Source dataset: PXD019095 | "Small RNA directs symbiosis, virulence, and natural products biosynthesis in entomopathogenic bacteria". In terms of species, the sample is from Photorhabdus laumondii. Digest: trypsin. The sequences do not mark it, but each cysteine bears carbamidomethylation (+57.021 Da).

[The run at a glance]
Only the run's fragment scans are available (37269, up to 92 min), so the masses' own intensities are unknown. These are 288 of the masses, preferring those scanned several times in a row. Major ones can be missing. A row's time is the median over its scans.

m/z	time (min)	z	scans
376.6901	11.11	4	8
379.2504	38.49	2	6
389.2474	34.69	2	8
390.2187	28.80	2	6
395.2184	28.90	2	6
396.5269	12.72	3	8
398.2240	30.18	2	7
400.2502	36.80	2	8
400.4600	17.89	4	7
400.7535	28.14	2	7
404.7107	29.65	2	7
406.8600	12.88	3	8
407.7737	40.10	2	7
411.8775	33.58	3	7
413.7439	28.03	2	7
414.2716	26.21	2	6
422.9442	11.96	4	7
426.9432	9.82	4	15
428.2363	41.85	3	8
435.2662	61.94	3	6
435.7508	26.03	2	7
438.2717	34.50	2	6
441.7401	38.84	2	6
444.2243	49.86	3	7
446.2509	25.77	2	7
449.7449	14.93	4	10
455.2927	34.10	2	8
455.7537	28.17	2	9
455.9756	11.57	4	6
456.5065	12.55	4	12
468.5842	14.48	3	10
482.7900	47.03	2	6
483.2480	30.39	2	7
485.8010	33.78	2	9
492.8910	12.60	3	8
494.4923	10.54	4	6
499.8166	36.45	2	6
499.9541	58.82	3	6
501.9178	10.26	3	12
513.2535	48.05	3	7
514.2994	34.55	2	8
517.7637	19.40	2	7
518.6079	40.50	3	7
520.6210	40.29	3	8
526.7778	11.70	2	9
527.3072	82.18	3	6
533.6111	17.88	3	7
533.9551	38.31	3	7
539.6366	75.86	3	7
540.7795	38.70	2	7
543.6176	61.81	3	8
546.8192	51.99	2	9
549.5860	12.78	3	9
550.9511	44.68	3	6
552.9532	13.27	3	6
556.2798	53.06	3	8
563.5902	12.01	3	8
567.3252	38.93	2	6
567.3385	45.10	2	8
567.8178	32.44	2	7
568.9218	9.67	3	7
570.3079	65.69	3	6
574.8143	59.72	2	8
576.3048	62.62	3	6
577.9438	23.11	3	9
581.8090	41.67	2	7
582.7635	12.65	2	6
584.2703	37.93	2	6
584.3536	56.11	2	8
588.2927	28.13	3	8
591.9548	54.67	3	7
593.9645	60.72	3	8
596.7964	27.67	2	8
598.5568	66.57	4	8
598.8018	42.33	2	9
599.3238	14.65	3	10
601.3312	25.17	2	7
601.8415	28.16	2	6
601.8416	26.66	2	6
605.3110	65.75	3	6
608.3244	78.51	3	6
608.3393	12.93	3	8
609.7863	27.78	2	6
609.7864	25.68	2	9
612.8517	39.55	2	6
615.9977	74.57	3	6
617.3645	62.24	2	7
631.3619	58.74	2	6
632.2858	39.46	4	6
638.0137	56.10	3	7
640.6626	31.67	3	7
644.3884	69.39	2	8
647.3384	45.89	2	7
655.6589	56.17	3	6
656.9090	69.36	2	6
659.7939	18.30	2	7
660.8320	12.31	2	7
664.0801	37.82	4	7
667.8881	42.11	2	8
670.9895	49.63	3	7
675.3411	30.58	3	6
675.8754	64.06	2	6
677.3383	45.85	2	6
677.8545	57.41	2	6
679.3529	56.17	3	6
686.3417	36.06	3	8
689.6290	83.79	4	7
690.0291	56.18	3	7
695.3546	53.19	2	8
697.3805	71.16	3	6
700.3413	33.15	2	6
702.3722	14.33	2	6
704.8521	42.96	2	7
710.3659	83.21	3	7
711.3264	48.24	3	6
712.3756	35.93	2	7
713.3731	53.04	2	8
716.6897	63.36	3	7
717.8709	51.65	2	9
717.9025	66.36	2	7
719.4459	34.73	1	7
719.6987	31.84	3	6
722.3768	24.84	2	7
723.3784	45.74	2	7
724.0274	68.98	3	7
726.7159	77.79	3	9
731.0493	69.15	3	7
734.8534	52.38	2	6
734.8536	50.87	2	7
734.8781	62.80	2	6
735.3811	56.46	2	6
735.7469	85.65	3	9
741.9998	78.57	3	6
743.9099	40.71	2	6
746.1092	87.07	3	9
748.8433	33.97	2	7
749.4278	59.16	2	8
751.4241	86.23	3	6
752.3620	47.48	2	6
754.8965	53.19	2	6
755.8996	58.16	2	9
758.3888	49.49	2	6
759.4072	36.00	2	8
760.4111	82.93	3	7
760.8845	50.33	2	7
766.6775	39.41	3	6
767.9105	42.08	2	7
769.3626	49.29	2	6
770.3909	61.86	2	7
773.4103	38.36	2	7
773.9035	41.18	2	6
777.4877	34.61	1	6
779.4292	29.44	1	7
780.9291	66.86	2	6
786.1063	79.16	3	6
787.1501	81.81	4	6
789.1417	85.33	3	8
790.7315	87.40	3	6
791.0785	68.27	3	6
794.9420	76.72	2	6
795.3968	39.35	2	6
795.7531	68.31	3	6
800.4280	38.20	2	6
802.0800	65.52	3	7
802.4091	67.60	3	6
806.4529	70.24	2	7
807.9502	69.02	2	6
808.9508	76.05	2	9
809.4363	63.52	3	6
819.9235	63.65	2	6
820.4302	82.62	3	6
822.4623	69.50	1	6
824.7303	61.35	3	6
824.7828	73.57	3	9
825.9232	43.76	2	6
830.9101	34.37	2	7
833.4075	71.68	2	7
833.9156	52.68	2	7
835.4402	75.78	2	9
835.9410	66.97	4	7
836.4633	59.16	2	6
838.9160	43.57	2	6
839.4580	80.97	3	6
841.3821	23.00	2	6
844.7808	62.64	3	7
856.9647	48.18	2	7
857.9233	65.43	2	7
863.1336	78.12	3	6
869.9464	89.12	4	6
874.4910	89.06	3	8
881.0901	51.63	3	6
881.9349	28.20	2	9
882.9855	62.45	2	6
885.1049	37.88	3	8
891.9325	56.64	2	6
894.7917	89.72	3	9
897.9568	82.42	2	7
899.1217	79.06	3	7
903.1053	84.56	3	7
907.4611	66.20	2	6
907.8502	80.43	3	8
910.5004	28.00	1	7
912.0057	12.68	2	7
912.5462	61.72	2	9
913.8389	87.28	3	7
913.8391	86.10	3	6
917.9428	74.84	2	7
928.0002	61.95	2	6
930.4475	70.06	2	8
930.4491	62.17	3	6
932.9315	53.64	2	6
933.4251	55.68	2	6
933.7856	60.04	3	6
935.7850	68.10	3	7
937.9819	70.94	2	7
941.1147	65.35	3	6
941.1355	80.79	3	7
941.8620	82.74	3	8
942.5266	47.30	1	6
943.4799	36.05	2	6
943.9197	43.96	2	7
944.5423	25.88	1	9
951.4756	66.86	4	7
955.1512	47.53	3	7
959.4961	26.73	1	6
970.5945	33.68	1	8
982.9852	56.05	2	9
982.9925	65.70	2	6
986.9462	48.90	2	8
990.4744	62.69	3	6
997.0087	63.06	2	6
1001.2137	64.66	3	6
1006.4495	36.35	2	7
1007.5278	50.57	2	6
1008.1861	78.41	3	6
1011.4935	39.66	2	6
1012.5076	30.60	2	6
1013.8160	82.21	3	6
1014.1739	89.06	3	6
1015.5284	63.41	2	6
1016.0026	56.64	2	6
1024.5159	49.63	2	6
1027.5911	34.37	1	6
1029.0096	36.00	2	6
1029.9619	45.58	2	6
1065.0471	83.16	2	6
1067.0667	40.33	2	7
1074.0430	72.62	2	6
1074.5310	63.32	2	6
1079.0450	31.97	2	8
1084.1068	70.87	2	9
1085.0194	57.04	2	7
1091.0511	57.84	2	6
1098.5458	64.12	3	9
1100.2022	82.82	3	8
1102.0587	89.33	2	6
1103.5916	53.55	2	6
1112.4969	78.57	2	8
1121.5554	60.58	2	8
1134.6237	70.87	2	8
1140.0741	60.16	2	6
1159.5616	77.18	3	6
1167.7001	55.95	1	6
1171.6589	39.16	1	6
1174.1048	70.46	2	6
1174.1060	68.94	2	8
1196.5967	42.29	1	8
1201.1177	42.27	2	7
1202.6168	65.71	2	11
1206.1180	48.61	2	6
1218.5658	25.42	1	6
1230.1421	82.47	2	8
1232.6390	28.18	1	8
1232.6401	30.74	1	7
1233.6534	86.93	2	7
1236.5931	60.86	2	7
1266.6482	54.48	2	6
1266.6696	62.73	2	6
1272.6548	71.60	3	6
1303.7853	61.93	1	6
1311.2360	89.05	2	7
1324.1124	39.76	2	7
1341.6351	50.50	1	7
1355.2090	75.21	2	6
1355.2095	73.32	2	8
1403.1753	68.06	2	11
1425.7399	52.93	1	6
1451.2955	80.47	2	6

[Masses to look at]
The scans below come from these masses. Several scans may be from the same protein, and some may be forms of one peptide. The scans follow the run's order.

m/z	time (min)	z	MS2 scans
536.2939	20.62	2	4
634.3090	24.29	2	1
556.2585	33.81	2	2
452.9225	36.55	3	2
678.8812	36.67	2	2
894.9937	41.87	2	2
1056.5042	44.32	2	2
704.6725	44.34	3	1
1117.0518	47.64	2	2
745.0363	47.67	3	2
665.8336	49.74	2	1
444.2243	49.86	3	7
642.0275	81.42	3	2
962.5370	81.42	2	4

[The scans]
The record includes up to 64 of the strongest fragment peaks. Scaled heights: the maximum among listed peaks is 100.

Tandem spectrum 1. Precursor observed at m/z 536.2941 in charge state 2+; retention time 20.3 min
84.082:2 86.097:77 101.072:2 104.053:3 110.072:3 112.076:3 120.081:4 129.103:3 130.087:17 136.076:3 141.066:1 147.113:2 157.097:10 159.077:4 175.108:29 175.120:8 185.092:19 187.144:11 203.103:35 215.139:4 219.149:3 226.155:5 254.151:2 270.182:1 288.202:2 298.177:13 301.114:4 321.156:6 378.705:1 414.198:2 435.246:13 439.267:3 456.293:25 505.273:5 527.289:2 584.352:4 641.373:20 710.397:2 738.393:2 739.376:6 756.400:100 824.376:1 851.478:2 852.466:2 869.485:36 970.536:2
Sequence: SDRPRRER (low)
Protein: ATP-dependent RNA helicase DeaD (deaD, A0A6L9JST2), if the peptide is right
Fragment annotation:
869.485: y6+
435.246: y6++
175.120: y1+
851.478: y6-H2O+
527.289: p-H2O++
852.466: y6-NH3+

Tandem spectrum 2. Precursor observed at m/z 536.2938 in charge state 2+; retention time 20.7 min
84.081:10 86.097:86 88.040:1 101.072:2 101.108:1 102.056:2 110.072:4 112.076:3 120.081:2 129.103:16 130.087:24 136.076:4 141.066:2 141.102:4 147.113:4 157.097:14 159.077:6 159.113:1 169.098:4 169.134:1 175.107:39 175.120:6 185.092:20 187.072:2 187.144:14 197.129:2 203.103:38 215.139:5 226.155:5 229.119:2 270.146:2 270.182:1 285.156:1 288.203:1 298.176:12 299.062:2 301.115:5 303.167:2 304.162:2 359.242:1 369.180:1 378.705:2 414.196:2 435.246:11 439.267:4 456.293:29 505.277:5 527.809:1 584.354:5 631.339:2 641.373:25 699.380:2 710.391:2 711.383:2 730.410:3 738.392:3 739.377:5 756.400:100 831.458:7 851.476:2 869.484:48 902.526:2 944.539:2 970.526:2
Sequence: SDRPRRER (low)
Protein: ATP-dependent RNA helicase DeaD (deaD, A0A6L9JST2), if the peptide is right
Fragment annotation:
869.484: y6+
435.246: y6++
175.120: y1+
851.476: y6-H2O+
102.056: immonium E
304.162: y2+
88.040: immonium D

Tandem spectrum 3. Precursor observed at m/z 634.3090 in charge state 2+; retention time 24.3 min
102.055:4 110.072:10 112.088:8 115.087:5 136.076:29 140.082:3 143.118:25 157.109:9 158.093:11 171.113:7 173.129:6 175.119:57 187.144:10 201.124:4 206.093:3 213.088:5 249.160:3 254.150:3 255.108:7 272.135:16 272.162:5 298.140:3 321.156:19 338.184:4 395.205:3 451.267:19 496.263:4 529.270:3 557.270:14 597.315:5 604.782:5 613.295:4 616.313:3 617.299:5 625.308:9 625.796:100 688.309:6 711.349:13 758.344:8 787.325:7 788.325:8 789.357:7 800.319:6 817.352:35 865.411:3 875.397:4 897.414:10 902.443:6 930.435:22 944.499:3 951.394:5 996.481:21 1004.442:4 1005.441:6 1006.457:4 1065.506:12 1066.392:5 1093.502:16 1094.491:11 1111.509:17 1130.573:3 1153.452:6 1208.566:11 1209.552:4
Sequence: RDVGEMELYR (very high)
Protein: ATP-dependent RNA helicase DeaD (deaD, A0A6L9JST2)
Fragment annotation:
625.796: p-NH3++
175.119: y1+
817.352: b7+
136.076: immonium Y
930.435: b8+
996.481: y8+
321.156: y2-NH3+
451.267: y3+
1111.509: y9+
1093.502: b9+
272.135: b2+
557.270: b5+
711.349: y5+
1065.506: a9+
158.093: y1-NH3+
1094.491: y9-NH3+
897.414: y7+
157.109: y1-H2O+
625.308: p-H2O++
112.088: immonium R-NH3
255.108: b2-NH3+
789.357: a7+
902.443: a8+
688.309: b6+
800.319: b7-NH3+
338.184: y2+
102.055: immonium E
529.270: a5+

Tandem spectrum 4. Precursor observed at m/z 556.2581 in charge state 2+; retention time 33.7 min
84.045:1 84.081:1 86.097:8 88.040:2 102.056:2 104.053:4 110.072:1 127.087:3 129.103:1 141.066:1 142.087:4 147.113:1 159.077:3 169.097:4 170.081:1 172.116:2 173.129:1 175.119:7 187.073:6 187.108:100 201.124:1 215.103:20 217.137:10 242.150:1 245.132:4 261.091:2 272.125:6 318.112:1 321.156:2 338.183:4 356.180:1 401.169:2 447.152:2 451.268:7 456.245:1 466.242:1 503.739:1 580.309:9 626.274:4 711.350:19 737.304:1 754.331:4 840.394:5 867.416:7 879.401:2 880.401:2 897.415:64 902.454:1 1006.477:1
Against scan 3, this peptide measures about 156.10 Da lighter. Recurring here: scan 3's y1+, y2+, y3+, y5+ and y7+. Shifted by that mass: scan 3's b5+ to 401.169 (b4+ here), y8+ to 840.394 (y6+ here).
Sequence: DVGEMELYR (very high)
Protein: ATP-dependent RNA helicase DeaD (deaD, A0A6L9JST2)
Fragment annotation:
187.108: a2+
897.415: y7+
215.103: b2+
711.350: y5+
580.309: y4+
86.097: immonium L/I
175.119: y1+
451.268: y3+
272.125: b3+
187.073: int(GE)
840.394: y6+
104.053: immonium M
338.183: y2+
159.077: int(GE-CO)
88.040: a1+
102.056: immonium E
401.169: b4+
321.156: y2-NH3+
261.091: int(EM)
879.401: y7-H2O+
447.152: int(GEME)
318.112: int(GEM)
356.180: y5++
84.045: immonium E-H2O

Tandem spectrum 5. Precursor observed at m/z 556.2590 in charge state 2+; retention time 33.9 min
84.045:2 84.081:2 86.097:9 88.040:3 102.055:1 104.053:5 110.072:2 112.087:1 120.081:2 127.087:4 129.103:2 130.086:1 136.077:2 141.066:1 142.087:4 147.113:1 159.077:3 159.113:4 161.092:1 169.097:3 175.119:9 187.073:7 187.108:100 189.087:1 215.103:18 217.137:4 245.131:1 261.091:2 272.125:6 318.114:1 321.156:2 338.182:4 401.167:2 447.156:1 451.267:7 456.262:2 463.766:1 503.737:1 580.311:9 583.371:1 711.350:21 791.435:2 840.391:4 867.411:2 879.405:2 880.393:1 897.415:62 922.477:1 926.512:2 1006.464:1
The same precursor as scan 4 and at about the same time. Shared peaks include scan 4's b4+, y1+, y2+, y3+, y4+, y5+, y6+ and y7+.
Sequence: DVGEMELYR (very high)
Protein: ATP-dependent RNA helicase DeaD (deaD, A0A6L9JST2)
Fragment annotation:
187.108: a2+
897.415: y7+
711.350: y5+
215.103: b2+
580.311: y4+
175.119: y1+
86.097: immonium L/I
451.267: y3+
187.073: int(GE)
272.125: b3+
104.053: immonium M
840.391: y6+
338.182: y2+
88.040: a1+
159.077: int(GE-CO)
261.091: int(EM)
401.167: b4+
321.156: y2-NH3+
136.077: immonium Y
84.045: immonium E-H2O
879.405: y7-H2O+
102.055: immonium E
318.114: int(GEM)
880.393: y7-NH3+
112.087: immonium R-NH3
447.156: int(GEME)

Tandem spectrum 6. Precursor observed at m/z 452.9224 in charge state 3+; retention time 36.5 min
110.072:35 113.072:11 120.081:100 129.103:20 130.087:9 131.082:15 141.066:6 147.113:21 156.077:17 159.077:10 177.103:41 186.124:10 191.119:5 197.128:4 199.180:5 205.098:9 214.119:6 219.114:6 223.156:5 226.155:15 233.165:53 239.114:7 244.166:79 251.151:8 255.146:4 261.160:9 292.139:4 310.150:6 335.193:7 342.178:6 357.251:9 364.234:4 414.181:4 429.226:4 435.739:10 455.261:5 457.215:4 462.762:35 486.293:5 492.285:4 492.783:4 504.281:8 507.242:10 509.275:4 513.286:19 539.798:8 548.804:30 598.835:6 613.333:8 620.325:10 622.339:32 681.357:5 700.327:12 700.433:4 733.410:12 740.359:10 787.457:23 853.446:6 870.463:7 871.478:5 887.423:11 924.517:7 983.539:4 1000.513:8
Sequence: LFATHSTIELPK (very high)
Protein: ATP-dependent RNA helicase DeaD (deaD, A0A6L9JST2)
Fragment annotation:
120.081: immonium F
244.166: y2+
233.165: a2+
462.762: y8++
110.072: immonium H
622.339: y11++
548.804: y10++
787.457: y7+
147.113: y1+
129.103: y1-H2O+
513.286: y9++
226.155: y2-H2O+
357.251: y3+
130.087: y1-NH3+
261.160: b2+
1000.513: b9+
613.333: y11-H2O++
504.281: y9-H2O++
539.798: y10-H2O++
924.517: y8+
239.114: int(TH)
310.150: int(ATH)
219.114: int(FA)
486.293: y4+
191.119: int(FA-CO)
292.139: int(ATH-H2O)
457.215: int(FATH)

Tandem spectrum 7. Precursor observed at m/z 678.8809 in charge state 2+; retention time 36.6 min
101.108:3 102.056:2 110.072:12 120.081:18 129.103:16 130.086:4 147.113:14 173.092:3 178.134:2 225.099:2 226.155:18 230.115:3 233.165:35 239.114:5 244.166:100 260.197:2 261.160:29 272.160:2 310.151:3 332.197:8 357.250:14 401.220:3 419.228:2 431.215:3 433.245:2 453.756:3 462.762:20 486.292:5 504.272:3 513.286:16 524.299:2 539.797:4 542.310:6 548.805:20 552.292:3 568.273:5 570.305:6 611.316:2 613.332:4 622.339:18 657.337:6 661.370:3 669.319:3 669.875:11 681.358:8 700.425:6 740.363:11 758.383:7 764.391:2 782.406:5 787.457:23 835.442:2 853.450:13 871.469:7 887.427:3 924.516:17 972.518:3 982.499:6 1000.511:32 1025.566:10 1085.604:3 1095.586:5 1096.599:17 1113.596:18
Same neutral mass as scan 6, at another charge and at about the same time. The peaks in common include scan 6's y3+, y4+, y7+, y8+, y8++, y9++, y10++ and y11++.
Sequence: LFATHSTIELPK (very high)
Protein: ATP-dependent RNA helicase DeaD (deaD, A0A6L9JST2)
Fragment annotation:
244.166: y2+
233.165: a2+
1000.511: b9+
261.160: b2+
787.457: y7+
462.762: y8++
548.805: y10++
120.081: immonium F
226.155: y2-H2O+
622.339: y11++
1113.596: b10+
924.516: y8+
1096.599: y10+
513.286: y9++
129.103: y1-H2O+
357.250: y3+
147.113: y1+
853.450: b8-H2O+
110.072: immonium H
669.875: p-H2O++
1025.566: y9+
332.197: b3+
871.469: b8+
758.383: b7+
657.337: b6+
570.305: b5+
542.310: a5+
982.499: b9-H2O+
700.425: y6+
1095.586: b10-H2O+
486.292: y4+
239.114: int(TH)
539.797: y10-H2O++
613.332: y11-H2O++
130.086: y1-NH3+
431.215: int(STIE)
552.292: b5-H2O+
453.756: y8-H2O++
1085.604: a10+
173.092: int(AT)
310.151: int(ATH)
972.518: a9+
101.108: immonium K
433.245: b4+
102.056: immonium E
225.099: int(HS)

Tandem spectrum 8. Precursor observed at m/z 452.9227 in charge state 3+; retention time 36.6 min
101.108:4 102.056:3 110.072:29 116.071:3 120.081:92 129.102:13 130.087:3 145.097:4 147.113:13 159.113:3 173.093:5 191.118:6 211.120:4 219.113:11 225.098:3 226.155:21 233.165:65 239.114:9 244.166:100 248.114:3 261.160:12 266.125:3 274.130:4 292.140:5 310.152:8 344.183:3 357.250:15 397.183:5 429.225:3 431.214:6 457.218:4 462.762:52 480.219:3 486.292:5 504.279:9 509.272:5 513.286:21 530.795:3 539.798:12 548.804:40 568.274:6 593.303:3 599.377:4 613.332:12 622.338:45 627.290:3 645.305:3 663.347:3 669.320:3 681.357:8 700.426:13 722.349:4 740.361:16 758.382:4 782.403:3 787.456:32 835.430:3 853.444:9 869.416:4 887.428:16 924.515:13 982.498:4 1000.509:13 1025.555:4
Same precursor as scan 6 and at about the same time. The peaks in common include that scan's y3+, y4+, y7+, y8+, y8++, y9++, y10++ and y11++.
Sequence: LFATHSTIELPK (very high)
Protein: ATP-dependent RNA helicase DeaD (deaD, A0A6L9JST2)
Fragment annotation:
244.166: y2+
120.081: immonium F
233.165: a2+
462.762: y8++
622.338: y11++
548.804: y10++
787.456: y7+
110.072: immonium H
513.286: y9++
226.155: y2-H2O+
357.250: y3+
129.102: y1-H2O+
147.113: y1+
1000.509: b9+
924.515: y8+
700.426: y6+
613.332: y11-H2O++
261.160: b2+
539.798: y10-H2O++
219.113: int(FA)
239.114: int(TH)
504.279: y9-H2O++
310.152: int(ATH)
191.118: int(FA-CO)
431.214: int(STIE)
292.140: int(ATH-H2O)
397.183: int(ATHS)
486.292: y4+
173.093: int(AT)
457.218: int(FATH)
145.097: int(AT-CO)
982.498: b9-H2O+
1025.555: y9+
599.377: y5+
101.108: immonium K
758.382: b7+
211.120: int(TH-CO)
225.098: int(HS)
130.087: y1-NH3+
102.056: immonium E
344.183: int(TIE)

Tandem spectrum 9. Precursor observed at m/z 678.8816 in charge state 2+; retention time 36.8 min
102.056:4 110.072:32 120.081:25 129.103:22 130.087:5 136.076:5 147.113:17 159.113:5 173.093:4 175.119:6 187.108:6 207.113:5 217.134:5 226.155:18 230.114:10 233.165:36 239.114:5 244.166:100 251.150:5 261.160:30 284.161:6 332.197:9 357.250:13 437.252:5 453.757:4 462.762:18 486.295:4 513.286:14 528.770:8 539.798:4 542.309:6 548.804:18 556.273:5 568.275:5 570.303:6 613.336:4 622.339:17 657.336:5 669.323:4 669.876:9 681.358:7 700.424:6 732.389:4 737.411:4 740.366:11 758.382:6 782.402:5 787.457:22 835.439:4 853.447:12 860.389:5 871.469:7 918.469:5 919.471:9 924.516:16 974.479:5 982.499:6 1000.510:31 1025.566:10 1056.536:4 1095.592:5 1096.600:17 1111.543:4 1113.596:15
Same precursor as scan 7 and at about the same time. The peaks in common include scan 7's y7+, y8+, y8++, y9+, y9++, y10+, y10++ and y11++.
Sequence: LFATHSTIELPK (very high)
Protein: ATP-dependent RNA helicase DeaD (deaD, A0A6L9JST2)
Fragment annotation:
244.166: y2+
233.165: a2+
110.072: immonium H
1000.510: b9+
261.160: b2+
120.081: immonium F
129.103: y1-H2O+
787.457: y7+
548.804: y10++
226.155: y2-H2O+
462.762: y8++
147.113: y1+
622.339: y11++
1096.600: y10+
924.516: y8+
1113.596: b10+
513.286: y9++
357.250: y3+
740.366: b7-H2O+
1025.566: y9+
332.197: b3+
669.876: p-H2O++
871.469: b8+
570.303: b5+
758.382: b7+
542.309: a5+
700.424: y6+
982.499: b9-H2O+
130.087: y1-NH3+
657.336: b6+
239.114: int(TH)
1095.592: b10-H2O+
102.056: immonium E
539.798: y10-H2O++
613.336: y11-H2O++
486.295: y4+
173.093: int(AT)
453.757: y8-H2O++

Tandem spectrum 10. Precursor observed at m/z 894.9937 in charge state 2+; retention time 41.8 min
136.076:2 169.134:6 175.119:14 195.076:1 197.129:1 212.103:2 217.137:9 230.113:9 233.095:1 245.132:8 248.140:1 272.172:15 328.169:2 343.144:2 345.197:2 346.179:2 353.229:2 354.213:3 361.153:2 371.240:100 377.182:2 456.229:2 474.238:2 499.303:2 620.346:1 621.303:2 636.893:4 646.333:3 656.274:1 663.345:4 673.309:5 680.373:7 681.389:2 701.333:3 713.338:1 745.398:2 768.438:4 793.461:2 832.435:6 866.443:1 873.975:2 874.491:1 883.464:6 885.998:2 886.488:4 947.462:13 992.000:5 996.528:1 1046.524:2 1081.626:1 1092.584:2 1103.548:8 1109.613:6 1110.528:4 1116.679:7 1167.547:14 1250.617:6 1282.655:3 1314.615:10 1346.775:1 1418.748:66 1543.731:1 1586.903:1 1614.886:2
Sequence: MAQGERPLILPPDPVR (very high)
Protein: ATP-dependent RNA helicase DeaD (deaD, A0A6L9JST2)
Fragment annotation:
371.240: y3+
1418.748: b13+
175.119: y1+
680.373: y6+
1116.679: y10+
1109.613: b10+
169.134: int(PV-CO)
673.309: b6+
636.893: y11++
663.345: y6-NH3+
886.488: p-NH3++
354.213: y3-NH3+
353.229: y3-H2O+
793.461: y7+
1092.584: b10-NH3+
197.129: int(PV)
996.528: b9+
1081.626: a10+
1586.903: y14+
Probably mixed in: LMTQFGYNSVM(ox)QVPR, 2+, precursor 893.94. Ions: b2+ 245.132, y2+ 272.172, b3+ 346.179, b4+ 474.238, y4+ 499.303, b5+ 621.303, y5+ 646.333, y6+ 745.398, y7+ 832.435

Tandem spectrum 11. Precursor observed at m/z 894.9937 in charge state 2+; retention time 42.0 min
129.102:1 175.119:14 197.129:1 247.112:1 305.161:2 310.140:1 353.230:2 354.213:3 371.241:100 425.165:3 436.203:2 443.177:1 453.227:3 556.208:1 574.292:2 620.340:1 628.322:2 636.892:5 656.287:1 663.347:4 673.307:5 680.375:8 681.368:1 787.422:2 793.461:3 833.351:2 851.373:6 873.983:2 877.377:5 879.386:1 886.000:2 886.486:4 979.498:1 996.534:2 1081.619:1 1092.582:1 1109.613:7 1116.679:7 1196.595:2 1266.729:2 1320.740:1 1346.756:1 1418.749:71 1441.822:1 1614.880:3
Same precursor as scan 10 and at about the same time. Shared peaks include that scan's b10+, b13+, y1+, y3+, y6+, y7+, y10+ and y11++.
Sequence: MAQGERPLILPPDPVR (high)
Protein: ATP-dependent RNA helicase DeaD (deaD, A0A6L9JST2)
Fragment annotation:
371.241: y3+
1418.749: b13+
175.119: y1+
680.375: y6+
1116.679: y10+
1109.613: b10+
673.307: b6+
636.892: y11++
886.486: p-NH3++
663.347: y6-NH3+
354.213: y3-NH3+
1614.880: b15+
793.461: y7+
353.230: y3-H2O+
886.000: p-H2O++
996.534: b9+
197.129: int(PV)
1081.619: a10+
310.140: int(PPD)
1092.582: b10-NH3+
681.368: y6+ iso1
656.287: b6-NH3+
979.498: b9-NH3+
1441.822: y13-NH3+

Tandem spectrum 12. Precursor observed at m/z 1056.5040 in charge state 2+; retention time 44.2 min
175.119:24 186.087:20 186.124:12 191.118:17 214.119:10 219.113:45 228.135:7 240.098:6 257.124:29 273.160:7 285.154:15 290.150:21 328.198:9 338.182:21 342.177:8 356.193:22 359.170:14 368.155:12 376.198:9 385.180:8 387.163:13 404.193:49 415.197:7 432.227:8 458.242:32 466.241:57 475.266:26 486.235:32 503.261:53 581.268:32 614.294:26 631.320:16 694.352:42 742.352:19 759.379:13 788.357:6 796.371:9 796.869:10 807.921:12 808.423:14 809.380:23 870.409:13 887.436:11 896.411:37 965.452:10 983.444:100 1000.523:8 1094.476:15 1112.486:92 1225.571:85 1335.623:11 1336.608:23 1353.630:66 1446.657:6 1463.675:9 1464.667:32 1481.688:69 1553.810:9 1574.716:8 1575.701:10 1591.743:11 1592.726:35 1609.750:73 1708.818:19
Sequence: FAANVQQQLESSDLDQYR (very high)
Protein: ATP-dependent RNA helicase DeaD (deaD, A0A6L9JST2)
Fragment annotation:
983.444: y8+
1112.486: y9+
1225.571: y10+
1609.750: y13+
1481.688: y12+
1353.630: y11+
466.241: y3+
503.261: b5+
404.193: b4+
219.113: b2+
694.352: y5+
896.411: y7+
1592.726: y13-NH3+
581.268: y4+
1464.667: y12-NH3+
486.235: b5-NH3+
257.124: int(QQ)
614.294: b6-NH3+
475.266: a5+
175.119: y1+
1336.608: y11-NH3+
809.380: y6+
356.193: int(VQQ)
290.150: b3+
338.182: y2+
186.087: int(AN)
1708.818: y14+
742.352: b7-NH3+
191.118: a2+
631.320: b6+
285.154: int(ANV)
1094.476: y9-H2O+
870.409: b8-NH3+
759.379: b7+
387.163: b4-NH3+
186.124: int(NV-CO)
1335.623: y11-H2O+
1591.743: y13-H2O+
887.436: b8+
214.119: int(NV)
796.869: y13-NH3++
1463.675: y12-H2O+
376.198: a4+
796.371: y13-H2O++
385.180: int(QQQ)
1000.523: b9+
342.177: int(NVQ)
228.135: int(VQ)

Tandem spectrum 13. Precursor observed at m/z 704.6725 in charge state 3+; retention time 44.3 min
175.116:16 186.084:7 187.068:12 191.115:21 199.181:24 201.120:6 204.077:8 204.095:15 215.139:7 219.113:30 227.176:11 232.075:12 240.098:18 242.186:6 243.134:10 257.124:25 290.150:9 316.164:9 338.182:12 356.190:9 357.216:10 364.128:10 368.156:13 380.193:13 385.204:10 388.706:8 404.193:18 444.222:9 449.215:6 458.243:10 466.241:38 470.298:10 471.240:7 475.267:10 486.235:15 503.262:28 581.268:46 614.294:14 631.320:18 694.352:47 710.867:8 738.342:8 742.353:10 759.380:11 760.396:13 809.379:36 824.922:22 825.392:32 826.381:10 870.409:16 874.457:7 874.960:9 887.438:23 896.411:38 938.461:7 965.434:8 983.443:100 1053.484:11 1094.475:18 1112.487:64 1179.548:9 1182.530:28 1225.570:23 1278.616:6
The same neutral mass as scan 12, at another charge and at about the same time. The peaks in common include scan 12's y3+, y4+, y5+, y6+, y7+, y8+, y9+ and y10+.
Sequence: FAANVQQQLESSDLDQYR (very high)
Protein: ATP-dependent RNA helicase DeaD (deaD, A0A6L9JST2)
Fragment annotation:
983.443: y8+
1112.487: y9+
694.352: y5+
581.268: y4+
896.411: y7+
466.241: y3+
809.379: y6+
219.113: b2+
503.262: b5+
257.124: int(QQ)
1225.570: y10+
887.438: b8+
404.193: b4+
1094.475: y9-H2O+
631.320: b6+
870.409: b8-NH3+
486.235: b5-NH3+
614.294: b6-NH3+
338.182: y2+
759.380: b7+
243.134: int(LE)
475.267: a5+
742.353: b7-NH3+
290.150: b3+
356.190: int(VQQ)
965.434: y8-H2O+
215.139: int(LE-CO)
186.084: int(AN)
449.215: y3-NH3+

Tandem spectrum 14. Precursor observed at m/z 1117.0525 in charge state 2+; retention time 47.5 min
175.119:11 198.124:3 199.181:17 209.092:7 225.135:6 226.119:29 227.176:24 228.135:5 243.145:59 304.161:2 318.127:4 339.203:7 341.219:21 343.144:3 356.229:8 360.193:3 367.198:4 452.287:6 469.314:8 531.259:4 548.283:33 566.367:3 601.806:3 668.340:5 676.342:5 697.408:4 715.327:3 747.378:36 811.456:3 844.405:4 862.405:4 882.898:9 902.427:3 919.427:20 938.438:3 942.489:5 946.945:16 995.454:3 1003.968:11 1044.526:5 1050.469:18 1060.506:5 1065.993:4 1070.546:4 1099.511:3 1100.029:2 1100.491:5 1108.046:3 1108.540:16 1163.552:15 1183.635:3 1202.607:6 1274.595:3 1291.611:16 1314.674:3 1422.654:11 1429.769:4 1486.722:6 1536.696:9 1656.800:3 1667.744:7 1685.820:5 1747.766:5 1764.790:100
Sequence: ILNKPMNMQLMGDAQPFER (very high)
Protein: ATP-dependent RNA helicase DeaD (deaD, A0A6L9JST2)
Fragment annotation:
1764.790: y15+
243.145: int(NK)
747.378: y6+
548.283: y4+
226.119: int(QP)
227.176: b2+
341.219: b3+
919.427: y8+
1050.469: y9+
199.181: a2+
946.945: y16++
1108.540: p-NH3++
1291.611: y11+
1163.552: y10+
1422.654: y12+
1003.968: y17++
175.119: y1+
882.898: y15++
1536.696: y13+
469.314: b4+
356.229: int(LNK)
1667.744: y14+
1486.722: b13+
452.287: b4-NH3+
676.342: y5+
1685.820: b15+
1747.766: y15-NH3+
228.135: int(LN)
1060.506: y18++
942.489: b8+
862.405: y7+
531.259: y4-NH3+
697.408: b6+
1070.546: b9+
938.438: y16-NH3++
1183.635: b10+
343.144: int(PMN)
811.456: b7+
1314.674: b11+
1108.046: p-H2O++
566.367: b5+
1274.595: y11-NH3+
198.124: int(QP-CO)
715.327: int(PMNMQL)
995.454: y17-NH3++
304.161: y2+

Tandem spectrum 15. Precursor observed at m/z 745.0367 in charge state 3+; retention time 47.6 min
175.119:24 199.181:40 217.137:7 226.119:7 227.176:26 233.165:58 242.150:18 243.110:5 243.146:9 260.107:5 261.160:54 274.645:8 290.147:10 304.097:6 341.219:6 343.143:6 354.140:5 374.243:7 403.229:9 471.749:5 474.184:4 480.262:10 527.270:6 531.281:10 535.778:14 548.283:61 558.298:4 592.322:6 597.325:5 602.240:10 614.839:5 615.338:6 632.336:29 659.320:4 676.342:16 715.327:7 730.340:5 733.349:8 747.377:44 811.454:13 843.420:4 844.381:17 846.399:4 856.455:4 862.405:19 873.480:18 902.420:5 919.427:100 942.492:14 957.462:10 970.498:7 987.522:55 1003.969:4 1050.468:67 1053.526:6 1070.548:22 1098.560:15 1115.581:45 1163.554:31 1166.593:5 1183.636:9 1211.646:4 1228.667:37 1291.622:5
Same neutral mass as scan 14, at another charge and at about the same time. The peaks in common include that scan's y5+, y6+, y7+, y8+, y9+, y10+, y11+ and y17++.
Sequence: ILNKPMNMQLMGDAQPFER (very high)
Protein: ATP-dependent RNA helicase DeaD (deaD, A0A6L9JST2)
Fragment annotation:
919.427: y8+
1050.468: y9+
548.283: y4+
747.377: y6+
199.181: a2+
1163.554: y10+
227.176: b2+
175.119: y1+
1070.548: b9+
862.405: y7+
242.150: int(QL)
676.342: y5+
942.492: b8+
535.778: b9++
811.454: b7+
602.240: int(PMNMQ)
1183.636: b10+
243.146: int(NK)
274.645: y4++
715.327: int(PMNMQL)
226.119: y3++
343.143: int(PMN)
527.270: b9-NH3++
341.219: b3+
1053.526: b9-NH3+
592.322: b10++
304.097: int(MGD)
471.749: b8++
260.107: int(MQ)
1291.622: y11+
659.320: y5-NH3+
1003.969: y17++
474.184: int(PMNM)
843.420: b15++

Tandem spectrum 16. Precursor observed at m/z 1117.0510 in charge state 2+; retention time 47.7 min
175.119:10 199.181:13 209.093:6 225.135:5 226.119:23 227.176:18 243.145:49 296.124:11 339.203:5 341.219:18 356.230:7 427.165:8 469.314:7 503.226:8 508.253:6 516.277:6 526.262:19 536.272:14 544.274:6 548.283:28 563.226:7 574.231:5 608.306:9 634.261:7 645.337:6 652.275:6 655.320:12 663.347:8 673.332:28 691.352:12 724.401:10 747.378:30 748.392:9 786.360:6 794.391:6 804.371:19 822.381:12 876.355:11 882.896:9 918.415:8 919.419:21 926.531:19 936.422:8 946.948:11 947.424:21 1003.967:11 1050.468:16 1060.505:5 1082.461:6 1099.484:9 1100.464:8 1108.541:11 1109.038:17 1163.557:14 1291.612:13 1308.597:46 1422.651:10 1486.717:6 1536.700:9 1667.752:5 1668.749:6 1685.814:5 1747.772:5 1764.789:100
Same neutral mass as scan 15, at another charge and at about the same time. Shared peaks include scan 15's y1+, y4+, y6+, y8+, y9+, y10+, y11+ and y17++.
Sequence: ILNKPMNMQLMGDAQPFER (very high)
Protein: ATP-dependent RNA helicase DeaD (deaD, A0A6L9JST2)
Fragment annotation:
1764.789: y15+
243.145: int(NK)
747.378: y6+
548.283: y4+
226.119: int(QP)
919.419: y8+
341.219: b3+
227.176: b2+
1109.038: p-NH3++ iso1
1050.468: y9+
1163.557: y10+
1291.612: y11+
199.181: a2+
1003.967: y17++
1108.541: p-NH3++
946.948: y16++
175.119: y1+
1422.651: y12+
748.392: y6+ iso1
1536.700: y13+
882.896: y15++
469.314: b4+
356.230: int(LNK)
1486.717: b13+
1747.772: y15-NH3+
1060.505: y18++
1685.814: b15+

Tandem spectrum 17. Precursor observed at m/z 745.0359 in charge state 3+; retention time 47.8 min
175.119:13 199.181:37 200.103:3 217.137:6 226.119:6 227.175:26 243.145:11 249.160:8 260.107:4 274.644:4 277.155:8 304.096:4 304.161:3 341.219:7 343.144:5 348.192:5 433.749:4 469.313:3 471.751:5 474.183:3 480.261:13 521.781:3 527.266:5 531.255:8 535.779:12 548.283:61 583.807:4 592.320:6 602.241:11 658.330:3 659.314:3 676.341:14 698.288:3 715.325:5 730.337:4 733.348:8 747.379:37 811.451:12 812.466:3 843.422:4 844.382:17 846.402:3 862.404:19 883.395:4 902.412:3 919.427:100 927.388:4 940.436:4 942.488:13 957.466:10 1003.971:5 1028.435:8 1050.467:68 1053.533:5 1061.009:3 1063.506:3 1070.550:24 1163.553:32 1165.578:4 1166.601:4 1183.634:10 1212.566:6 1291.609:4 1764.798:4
Same neutral mass as scan 16, in a different charge state and at about the same time. Shared peaks include scan 16's y4+, y6+, y8+, y9+, y10+, y11+, y15+ and y17++.
Sequence: ILNKPMNMQLMGDAQPFER (very high)
Protein: ATP-dependent RNA helicase DeaD (deaD, A0A6L9JST2)
Fragment annotation:
919.427: y8+
1050.467: y9+
548.283: y4+
199.181: a2+
747.379: y6+
1163.553: y10+
227.175: b2+
1070.550: b9+
862.404: y7+
676.341: y5+
942.488: b8+
175.119: y1+
535.779: b9++
811.451: b7+
602.241: int(PMNMQ)
243.145: int(NK)
1183.634: b10+
531.255: y4-NH3+
341.219: b3+
592.320: b10++
226.119: y3++
715.325: int(PMNMQL)
527.266: b9-NH3++
343.144: int(PMN)
1003.971: y17++
471.751: b8++
304.096: int(MGD)
274.644: y4++
1291.609: y11+
260.107: int(MQ)
1166.601: b10-NH3+
1764.798: y15+
583.807: b10-NH3++
469.313: b4+
658.330: y5-H2O+
812.466: b7+ iso1
474.183: int(PMNM)
659.314: y5-NH3+
304.161: y2+
200.103: int(AQ)

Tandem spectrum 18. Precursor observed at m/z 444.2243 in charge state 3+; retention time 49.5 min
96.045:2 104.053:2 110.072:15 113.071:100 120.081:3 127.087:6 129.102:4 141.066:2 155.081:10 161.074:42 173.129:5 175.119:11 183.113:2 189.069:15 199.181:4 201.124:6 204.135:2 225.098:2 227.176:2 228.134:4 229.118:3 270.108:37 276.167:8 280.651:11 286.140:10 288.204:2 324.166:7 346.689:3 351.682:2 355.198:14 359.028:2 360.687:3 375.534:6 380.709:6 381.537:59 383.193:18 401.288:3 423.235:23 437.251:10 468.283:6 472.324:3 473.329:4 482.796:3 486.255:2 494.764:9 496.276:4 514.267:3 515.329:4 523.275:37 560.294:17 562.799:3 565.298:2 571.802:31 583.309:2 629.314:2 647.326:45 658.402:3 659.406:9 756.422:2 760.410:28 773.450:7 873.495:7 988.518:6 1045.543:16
Sequence: GMPGDLLSHFTR (very high)
Protein: ATP-dependent RNA helicase DeaD (deaD, A0A6L9JST2)
Fragment annotation:
381.537: y10+++
647.326: y5+
161.074: a2+
523.275: y9++
270.108: int(PGD)
571.802: y10++
760.410: y6+
423.235: y3+
383.193: int(PGDL)
560.294: y4+
1045.543: y9+
110.072: immonium H
189.069: b2+
280.651: y4++
175.119: y1+
286.140: int(GDL)
155.081: int(PG)
437.251: y7++
494.764: y8++
276.167: y2+
873.495: y7+
324.166: y5++
988.518: y8+
380.709: y6++
127.087: int(PG-CO)
201.124: int(LS)
173.129: int(LS-CO)
496.276: int(PGDLL)
199.181: int(LL-CO)
514.267: y9-H2O++
562.799: y10-H2O++
229.118: int(DL)
120.081: immonium F
225.098: int(SH)
629.314: y5-H2O+
227.176: int(LL)
486.255: y8-NH3++
183.113: int(LS-H2O)
104.053: immonium M
583.309: int(PGDLLS)

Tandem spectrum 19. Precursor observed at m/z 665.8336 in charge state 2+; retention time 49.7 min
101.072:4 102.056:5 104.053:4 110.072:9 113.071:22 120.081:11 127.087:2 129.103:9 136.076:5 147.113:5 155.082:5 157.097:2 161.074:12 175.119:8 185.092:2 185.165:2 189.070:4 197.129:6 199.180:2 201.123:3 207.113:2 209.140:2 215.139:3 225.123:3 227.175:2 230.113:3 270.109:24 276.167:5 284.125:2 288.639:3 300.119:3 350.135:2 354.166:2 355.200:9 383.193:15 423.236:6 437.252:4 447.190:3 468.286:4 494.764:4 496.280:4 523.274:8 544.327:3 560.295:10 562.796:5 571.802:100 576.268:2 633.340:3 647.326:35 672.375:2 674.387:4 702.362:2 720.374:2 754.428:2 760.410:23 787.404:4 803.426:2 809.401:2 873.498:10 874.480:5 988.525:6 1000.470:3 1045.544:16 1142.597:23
Same neutral mass as scan 18, at another charge and at about the same time. Recurring here: that scan's y6+, y7+, y7++, y8+, y8++, y9+, y9++ and y10++.
Sequence: GMPGDLLSHFTR (very high)
Protein: ATP-dependent RNA helicase DeaD (deaD, A0A6L9JST2)
Fragment annotation:
571.802: y10++
647.326: y5+
270.109: int(PGD)
760.410: y6+
1142.597: y10+
1045.544: y9+
383.193: int(PGDL)
161.074: a2+
120.081: immonium F
560.295: y4+
873.498: y7+
110.072: immonium H
175.119: y1+
523.274: y9++
988.525: y8+
423.236: y3+
562.796: y10-H2O++
155.082: int(PG)
276.167: y2+
496.280: int(PGDLL)
494.764: y8++
104.053: immonium M
189.070: b2+
437.252: y7++
201.123: int(LS)
127.087: int(PG-CO)
199.180: int(LL-CO)
227.175: int(LL)

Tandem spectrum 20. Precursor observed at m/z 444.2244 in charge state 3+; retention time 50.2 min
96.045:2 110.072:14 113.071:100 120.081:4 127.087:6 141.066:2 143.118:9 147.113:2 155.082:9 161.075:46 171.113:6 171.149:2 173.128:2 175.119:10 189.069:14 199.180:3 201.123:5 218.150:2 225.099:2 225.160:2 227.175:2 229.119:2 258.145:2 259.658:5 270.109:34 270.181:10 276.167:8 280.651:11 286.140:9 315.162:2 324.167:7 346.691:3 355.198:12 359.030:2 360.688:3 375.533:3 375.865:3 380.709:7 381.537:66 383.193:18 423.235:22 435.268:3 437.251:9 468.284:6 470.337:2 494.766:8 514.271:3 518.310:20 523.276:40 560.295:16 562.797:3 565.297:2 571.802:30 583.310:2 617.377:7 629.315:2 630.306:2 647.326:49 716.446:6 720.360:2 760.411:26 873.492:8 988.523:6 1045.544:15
The same precursor as scan 18. Shared peaks include scan 18's y7+, y7++, y8+, y8++, y9+, y9++, y10++ and y10+++.
Sequence: GMPGDLLSHFTR (very high)
Protein: ATP-dependent RNA helicase DeaD (deaD, A0A6L9JST2)
Fragment annotation:
381.537: y10+++
647.326: y5+
161.075: a2+
523.276: y9++
270.109: int(PGD)
571.802: y10++
760.411: y6+
423.235: y3+
383.193: int(PGDL)
560.295: y4+
1045.544: y9+
110.072: immonium H
189.069: b2+
280.651: y4++
175.119: y1+
286.140: int(GDL)
155.082: int(PG)
437.251: y7++
494.766: y8++
276.167: y2+
873.492: y7+
324.167: y5++
380.709: y6++
988.523: y8+
127.087: int(PG-CO)
201.123: int(LS)
120.081: immonium F
514.271: y9-H2O++
199.180: int(LL-CO)
562.797: y10-H2O++
229.119: int(DL)
629.315: y5-H2O+
583.310: int(PGDLLS)
227.175: int(LL)
315.162: y5-H2O++
173.128: int(LS-CO)
630.306: y5-NH3+
225.099: int(SH)

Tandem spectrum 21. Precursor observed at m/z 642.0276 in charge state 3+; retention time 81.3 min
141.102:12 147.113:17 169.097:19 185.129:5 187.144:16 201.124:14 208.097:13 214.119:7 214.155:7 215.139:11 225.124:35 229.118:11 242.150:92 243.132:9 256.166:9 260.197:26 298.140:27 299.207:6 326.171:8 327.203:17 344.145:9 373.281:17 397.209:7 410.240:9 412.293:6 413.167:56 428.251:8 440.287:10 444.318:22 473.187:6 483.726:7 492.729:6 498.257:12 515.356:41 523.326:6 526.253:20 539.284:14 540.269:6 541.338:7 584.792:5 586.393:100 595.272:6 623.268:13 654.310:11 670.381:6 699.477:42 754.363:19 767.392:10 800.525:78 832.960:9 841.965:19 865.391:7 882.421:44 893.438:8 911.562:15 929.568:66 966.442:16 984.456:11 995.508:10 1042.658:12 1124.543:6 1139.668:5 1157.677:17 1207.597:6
Sequence: LQPAEDLDIETLAAALLK (very high)
Protein: ATP-dependent RNA helicase DeaD (deaD, A0A6L9JST2)
Fragment annotation:
586.393: y6+
242.150: b2+
800.525: y8+
929.568: y9+
413.167: int(PAED)
882.421: b8+
699.477: y7+
515.356: y5+
225.124: b2-NH3+
298.140: int(PAE)
260.197: y2+
444.318: y4+
526.253: int(PAEDL)
841.965: y16++
169.097: int(PA)
327.203: int(LAAA)
373.281: y3+
1157.677: y11+
147.113: y1+
187.144: y3++
911.562: y9-H2O+
201.124: int(DL-CO)
539.284: b5+
141.102: int(PA-CO)
1042.658: y10+
654.310: b6+
215.139: int(TL)
229.118: int(DL)
995.508: b9+
767.392: b7+
410.240: b4+
344.145: int(DLD)
243.132: int(IE)
832.960: y16-H2O++
256.166: int(LAA)
214.155: a2+
865.391: b8-NH3+
214.119: int(AAA)
473.187: int(EDLD)
1124.543: b10+
1139.668: y11-H2O+
185.129: int(LA)

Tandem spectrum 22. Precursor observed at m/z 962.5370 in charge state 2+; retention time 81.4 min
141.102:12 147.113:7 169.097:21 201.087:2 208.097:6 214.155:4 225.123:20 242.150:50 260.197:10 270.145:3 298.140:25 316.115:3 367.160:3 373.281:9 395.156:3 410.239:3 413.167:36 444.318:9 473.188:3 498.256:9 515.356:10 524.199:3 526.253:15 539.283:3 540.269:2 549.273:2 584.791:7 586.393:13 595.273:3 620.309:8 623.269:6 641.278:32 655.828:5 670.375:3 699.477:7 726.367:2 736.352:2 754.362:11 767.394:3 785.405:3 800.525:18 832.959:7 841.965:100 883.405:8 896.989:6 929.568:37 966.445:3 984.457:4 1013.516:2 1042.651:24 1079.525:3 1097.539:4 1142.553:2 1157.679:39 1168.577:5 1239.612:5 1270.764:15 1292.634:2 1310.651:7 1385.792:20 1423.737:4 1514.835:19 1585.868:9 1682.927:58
The same neutral mass as scan 21, at another charge and at about the same time. Recurring here: that scan's y5+, y6+, y7+, y8+, y9+, y10+, y11+ and y16++.
Sequence: LQPAEDLDIETLAAALLK (very high)
Protein: ATP-dependent RNA helicase DeaD (deaD, A0A6L9JST2)
Fragment annotation:
841.965: y16++
1682.927: y16+
242.150: b2+
1157.679: y11+
929.568: y9+
413.167: int(PAED)
641.278: int(PAEDLD)
298.140: int(PAE)
1042.651: y10+
169.097: int(PA)
1385.792: y13+
225.123: b2-NH3+
1514.835: y14+
800.525: y8+
526.253: int(PAEDL)
1270.764: y12+
586.393: y6+
141.102: int(PA-CO)
260.197: y2+
515.356: y5+
1585.868: y15+
444.318: y4+
373.281: y3+
699.477: y7+
147.113: y1+
832.959: y16-H2O++
896.989: y17-H2O++
214.155: a2+
316.115: int(AED)
767.394: b7+
539.283: b5+
410.239: b4+
473.188: int(EDLD)
201.087: int(AE)

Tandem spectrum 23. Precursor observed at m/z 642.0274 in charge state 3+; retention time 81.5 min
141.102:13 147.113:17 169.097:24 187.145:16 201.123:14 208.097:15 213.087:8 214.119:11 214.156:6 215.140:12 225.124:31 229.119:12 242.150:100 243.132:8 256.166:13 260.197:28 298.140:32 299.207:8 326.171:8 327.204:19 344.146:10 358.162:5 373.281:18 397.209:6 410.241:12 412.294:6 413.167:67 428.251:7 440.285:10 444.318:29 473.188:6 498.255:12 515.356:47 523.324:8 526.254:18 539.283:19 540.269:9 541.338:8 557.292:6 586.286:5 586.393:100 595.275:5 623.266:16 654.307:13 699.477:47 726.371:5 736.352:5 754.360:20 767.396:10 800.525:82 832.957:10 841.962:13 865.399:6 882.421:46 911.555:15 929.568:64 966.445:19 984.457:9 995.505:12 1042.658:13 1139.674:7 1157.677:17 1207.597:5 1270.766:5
Same precursor as scan 21 and at about the same time. Recurring here: that scan's y5+, y6+, y7+, y8+, y9+, y10+, y11+ and y16++.
Sequence: LQPAEDLDIETLAAALLK (very high)
Protein: ATP-dependent RNA helicase DeaD (deaD, A0A6L9JST2)
Fragment annotation:
586.393: y6+
242.150: b2+
800.525: y8+
413.167: int(PAED)
929.568: y9+
515.356: y5+
699.477: y7+
882.421: b8+
298.140: int(PAE)
225.124: b2-NH3+
444.318: y4+
260.197: y2+
169.097: int(PA)
327.204: int(LAAA)
539.283: b5+
373.281: y3+
526.254: int(PAEDL)
1157.677: y11+
147.113: y1+
187.145: y3++
911.555: y9-H2O+
201.123: int(DL-CO)
654.307: b6+
141.102: int(PA-CO)
841.962: y16++
256.166: int(LAA)
1042.658: y10+
215.140: int(TL)
410.241: b4+
995.505: b9+
229.119: int(DL)
214.119: int(AAA)
767.396: b7+
832.957: y16-H2O++
344.146: int(DLD)
243.132: int(IE)
1139.674: y11-H2O+
865.399: b8-NH3+
473.188: int(EDLD)
214.156: a2+
1270.766: y12+
1207.597: b11-H2O+
358.162: int(EDL)

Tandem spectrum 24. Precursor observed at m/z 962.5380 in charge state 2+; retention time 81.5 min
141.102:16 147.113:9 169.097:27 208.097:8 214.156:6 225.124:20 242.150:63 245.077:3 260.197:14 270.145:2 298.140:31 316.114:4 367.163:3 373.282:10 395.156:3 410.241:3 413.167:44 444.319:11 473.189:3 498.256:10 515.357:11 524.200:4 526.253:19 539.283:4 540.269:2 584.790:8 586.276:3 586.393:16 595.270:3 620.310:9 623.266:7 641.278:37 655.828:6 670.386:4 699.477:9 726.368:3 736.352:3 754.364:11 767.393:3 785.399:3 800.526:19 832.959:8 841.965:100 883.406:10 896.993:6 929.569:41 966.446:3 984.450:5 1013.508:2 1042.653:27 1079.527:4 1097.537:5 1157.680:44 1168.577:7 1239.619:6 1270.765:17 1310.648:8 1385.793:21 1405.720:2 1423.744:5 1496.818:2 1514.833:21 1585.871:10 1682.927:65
The same neutral mass as scan 21, in a different charge state and at about the same time. Recurring here: scan 21's y5+, y6+, y7+, y8+, y9+, y10+, y11+ and y16++.
Sequence: LQPAEDLDIETLAAALLK (very high)
Protein: ATP-dependent RNA helicase DeaD (deaD, A0A6L9JST2)
Fragment annotation:
841.965: y16++
1682.927: y16+
242.150: b2+
413.167: int(PAED)
1157.680: y11+
929.569: y9+
641.278: int(PAEDLD)
298.140: int(PAE)
1042.653: y10+
169.097: int(PA)
1385.793: y13+
1514.833: y14+
225.124: b2-NH3+
526.253: int(PAEDL)
800.526: y8+
1270.765: y12+
586.393: y6+
141.102: int(PA-CO)
260.197: y2+
444.319: y4+
515.357: y5+
1585.871: y15+
373.282: y3+
147.113: y1+
699.477: y7+
832.959: y16-H2O++
896.993: y17-H2O++
214.156: a2+
539.283: b5+
316.114: int(AED)
410.241: b4+
767.393: b7+
245.077: int(ED)
473.189: int(EDLD)
1496.818: y14-H2O+

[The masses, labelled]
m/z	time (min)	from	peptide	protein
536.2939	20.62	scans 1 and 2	SDRPRRER (uncertain)	deaD, if the peptide is right
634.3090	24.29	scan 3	RDVGEMELYR	deaD
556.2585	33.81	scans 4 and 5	DVGEMELYR	deaD
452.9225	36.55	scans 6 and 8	LFATHSTIELPK	deaD
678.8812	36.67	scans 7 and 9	LFATHSTIELPK	deaD
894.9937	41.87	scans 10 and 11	MAQGERPLILPPDPVR	deaD
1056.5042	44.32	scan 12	FAANVQQQLESSDLDQYR	deaD
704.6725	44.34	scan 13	FAANVQQQLESSDLDQYR	deaD
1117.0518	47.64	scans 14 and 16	ILNKPMNMQLMGDAQPFER	deaD
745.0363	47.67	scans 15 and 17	ILNKPMNMQLMGDAQPFER	deaD
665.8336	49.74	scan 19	GMPGDLLSHFTR	deaD
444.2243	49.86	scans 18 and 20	GMPGDLLSHFTR	deaD
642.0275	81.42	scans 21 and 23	LQPAEDLDIETLAAALLK	deaD
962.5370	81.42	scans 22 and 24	LQPAEDLDIETLAAALLK	deaD

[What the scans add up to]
- Scans 3, 4, 5, 6, 7, 8, 9, 10, 11, 12, 13, 14, 15, 16, 17, 18, 19, 20, 21, 22, 23 and 24: 8 peptides of ATP-dependent RNA helicase DeaD (deaD, A0A6L9JST2). These scans cover residues 388-405, 411-444, 476-485, 519-542 and 545-563 of its 639 residues. Scans 1 and 2 may belong here too.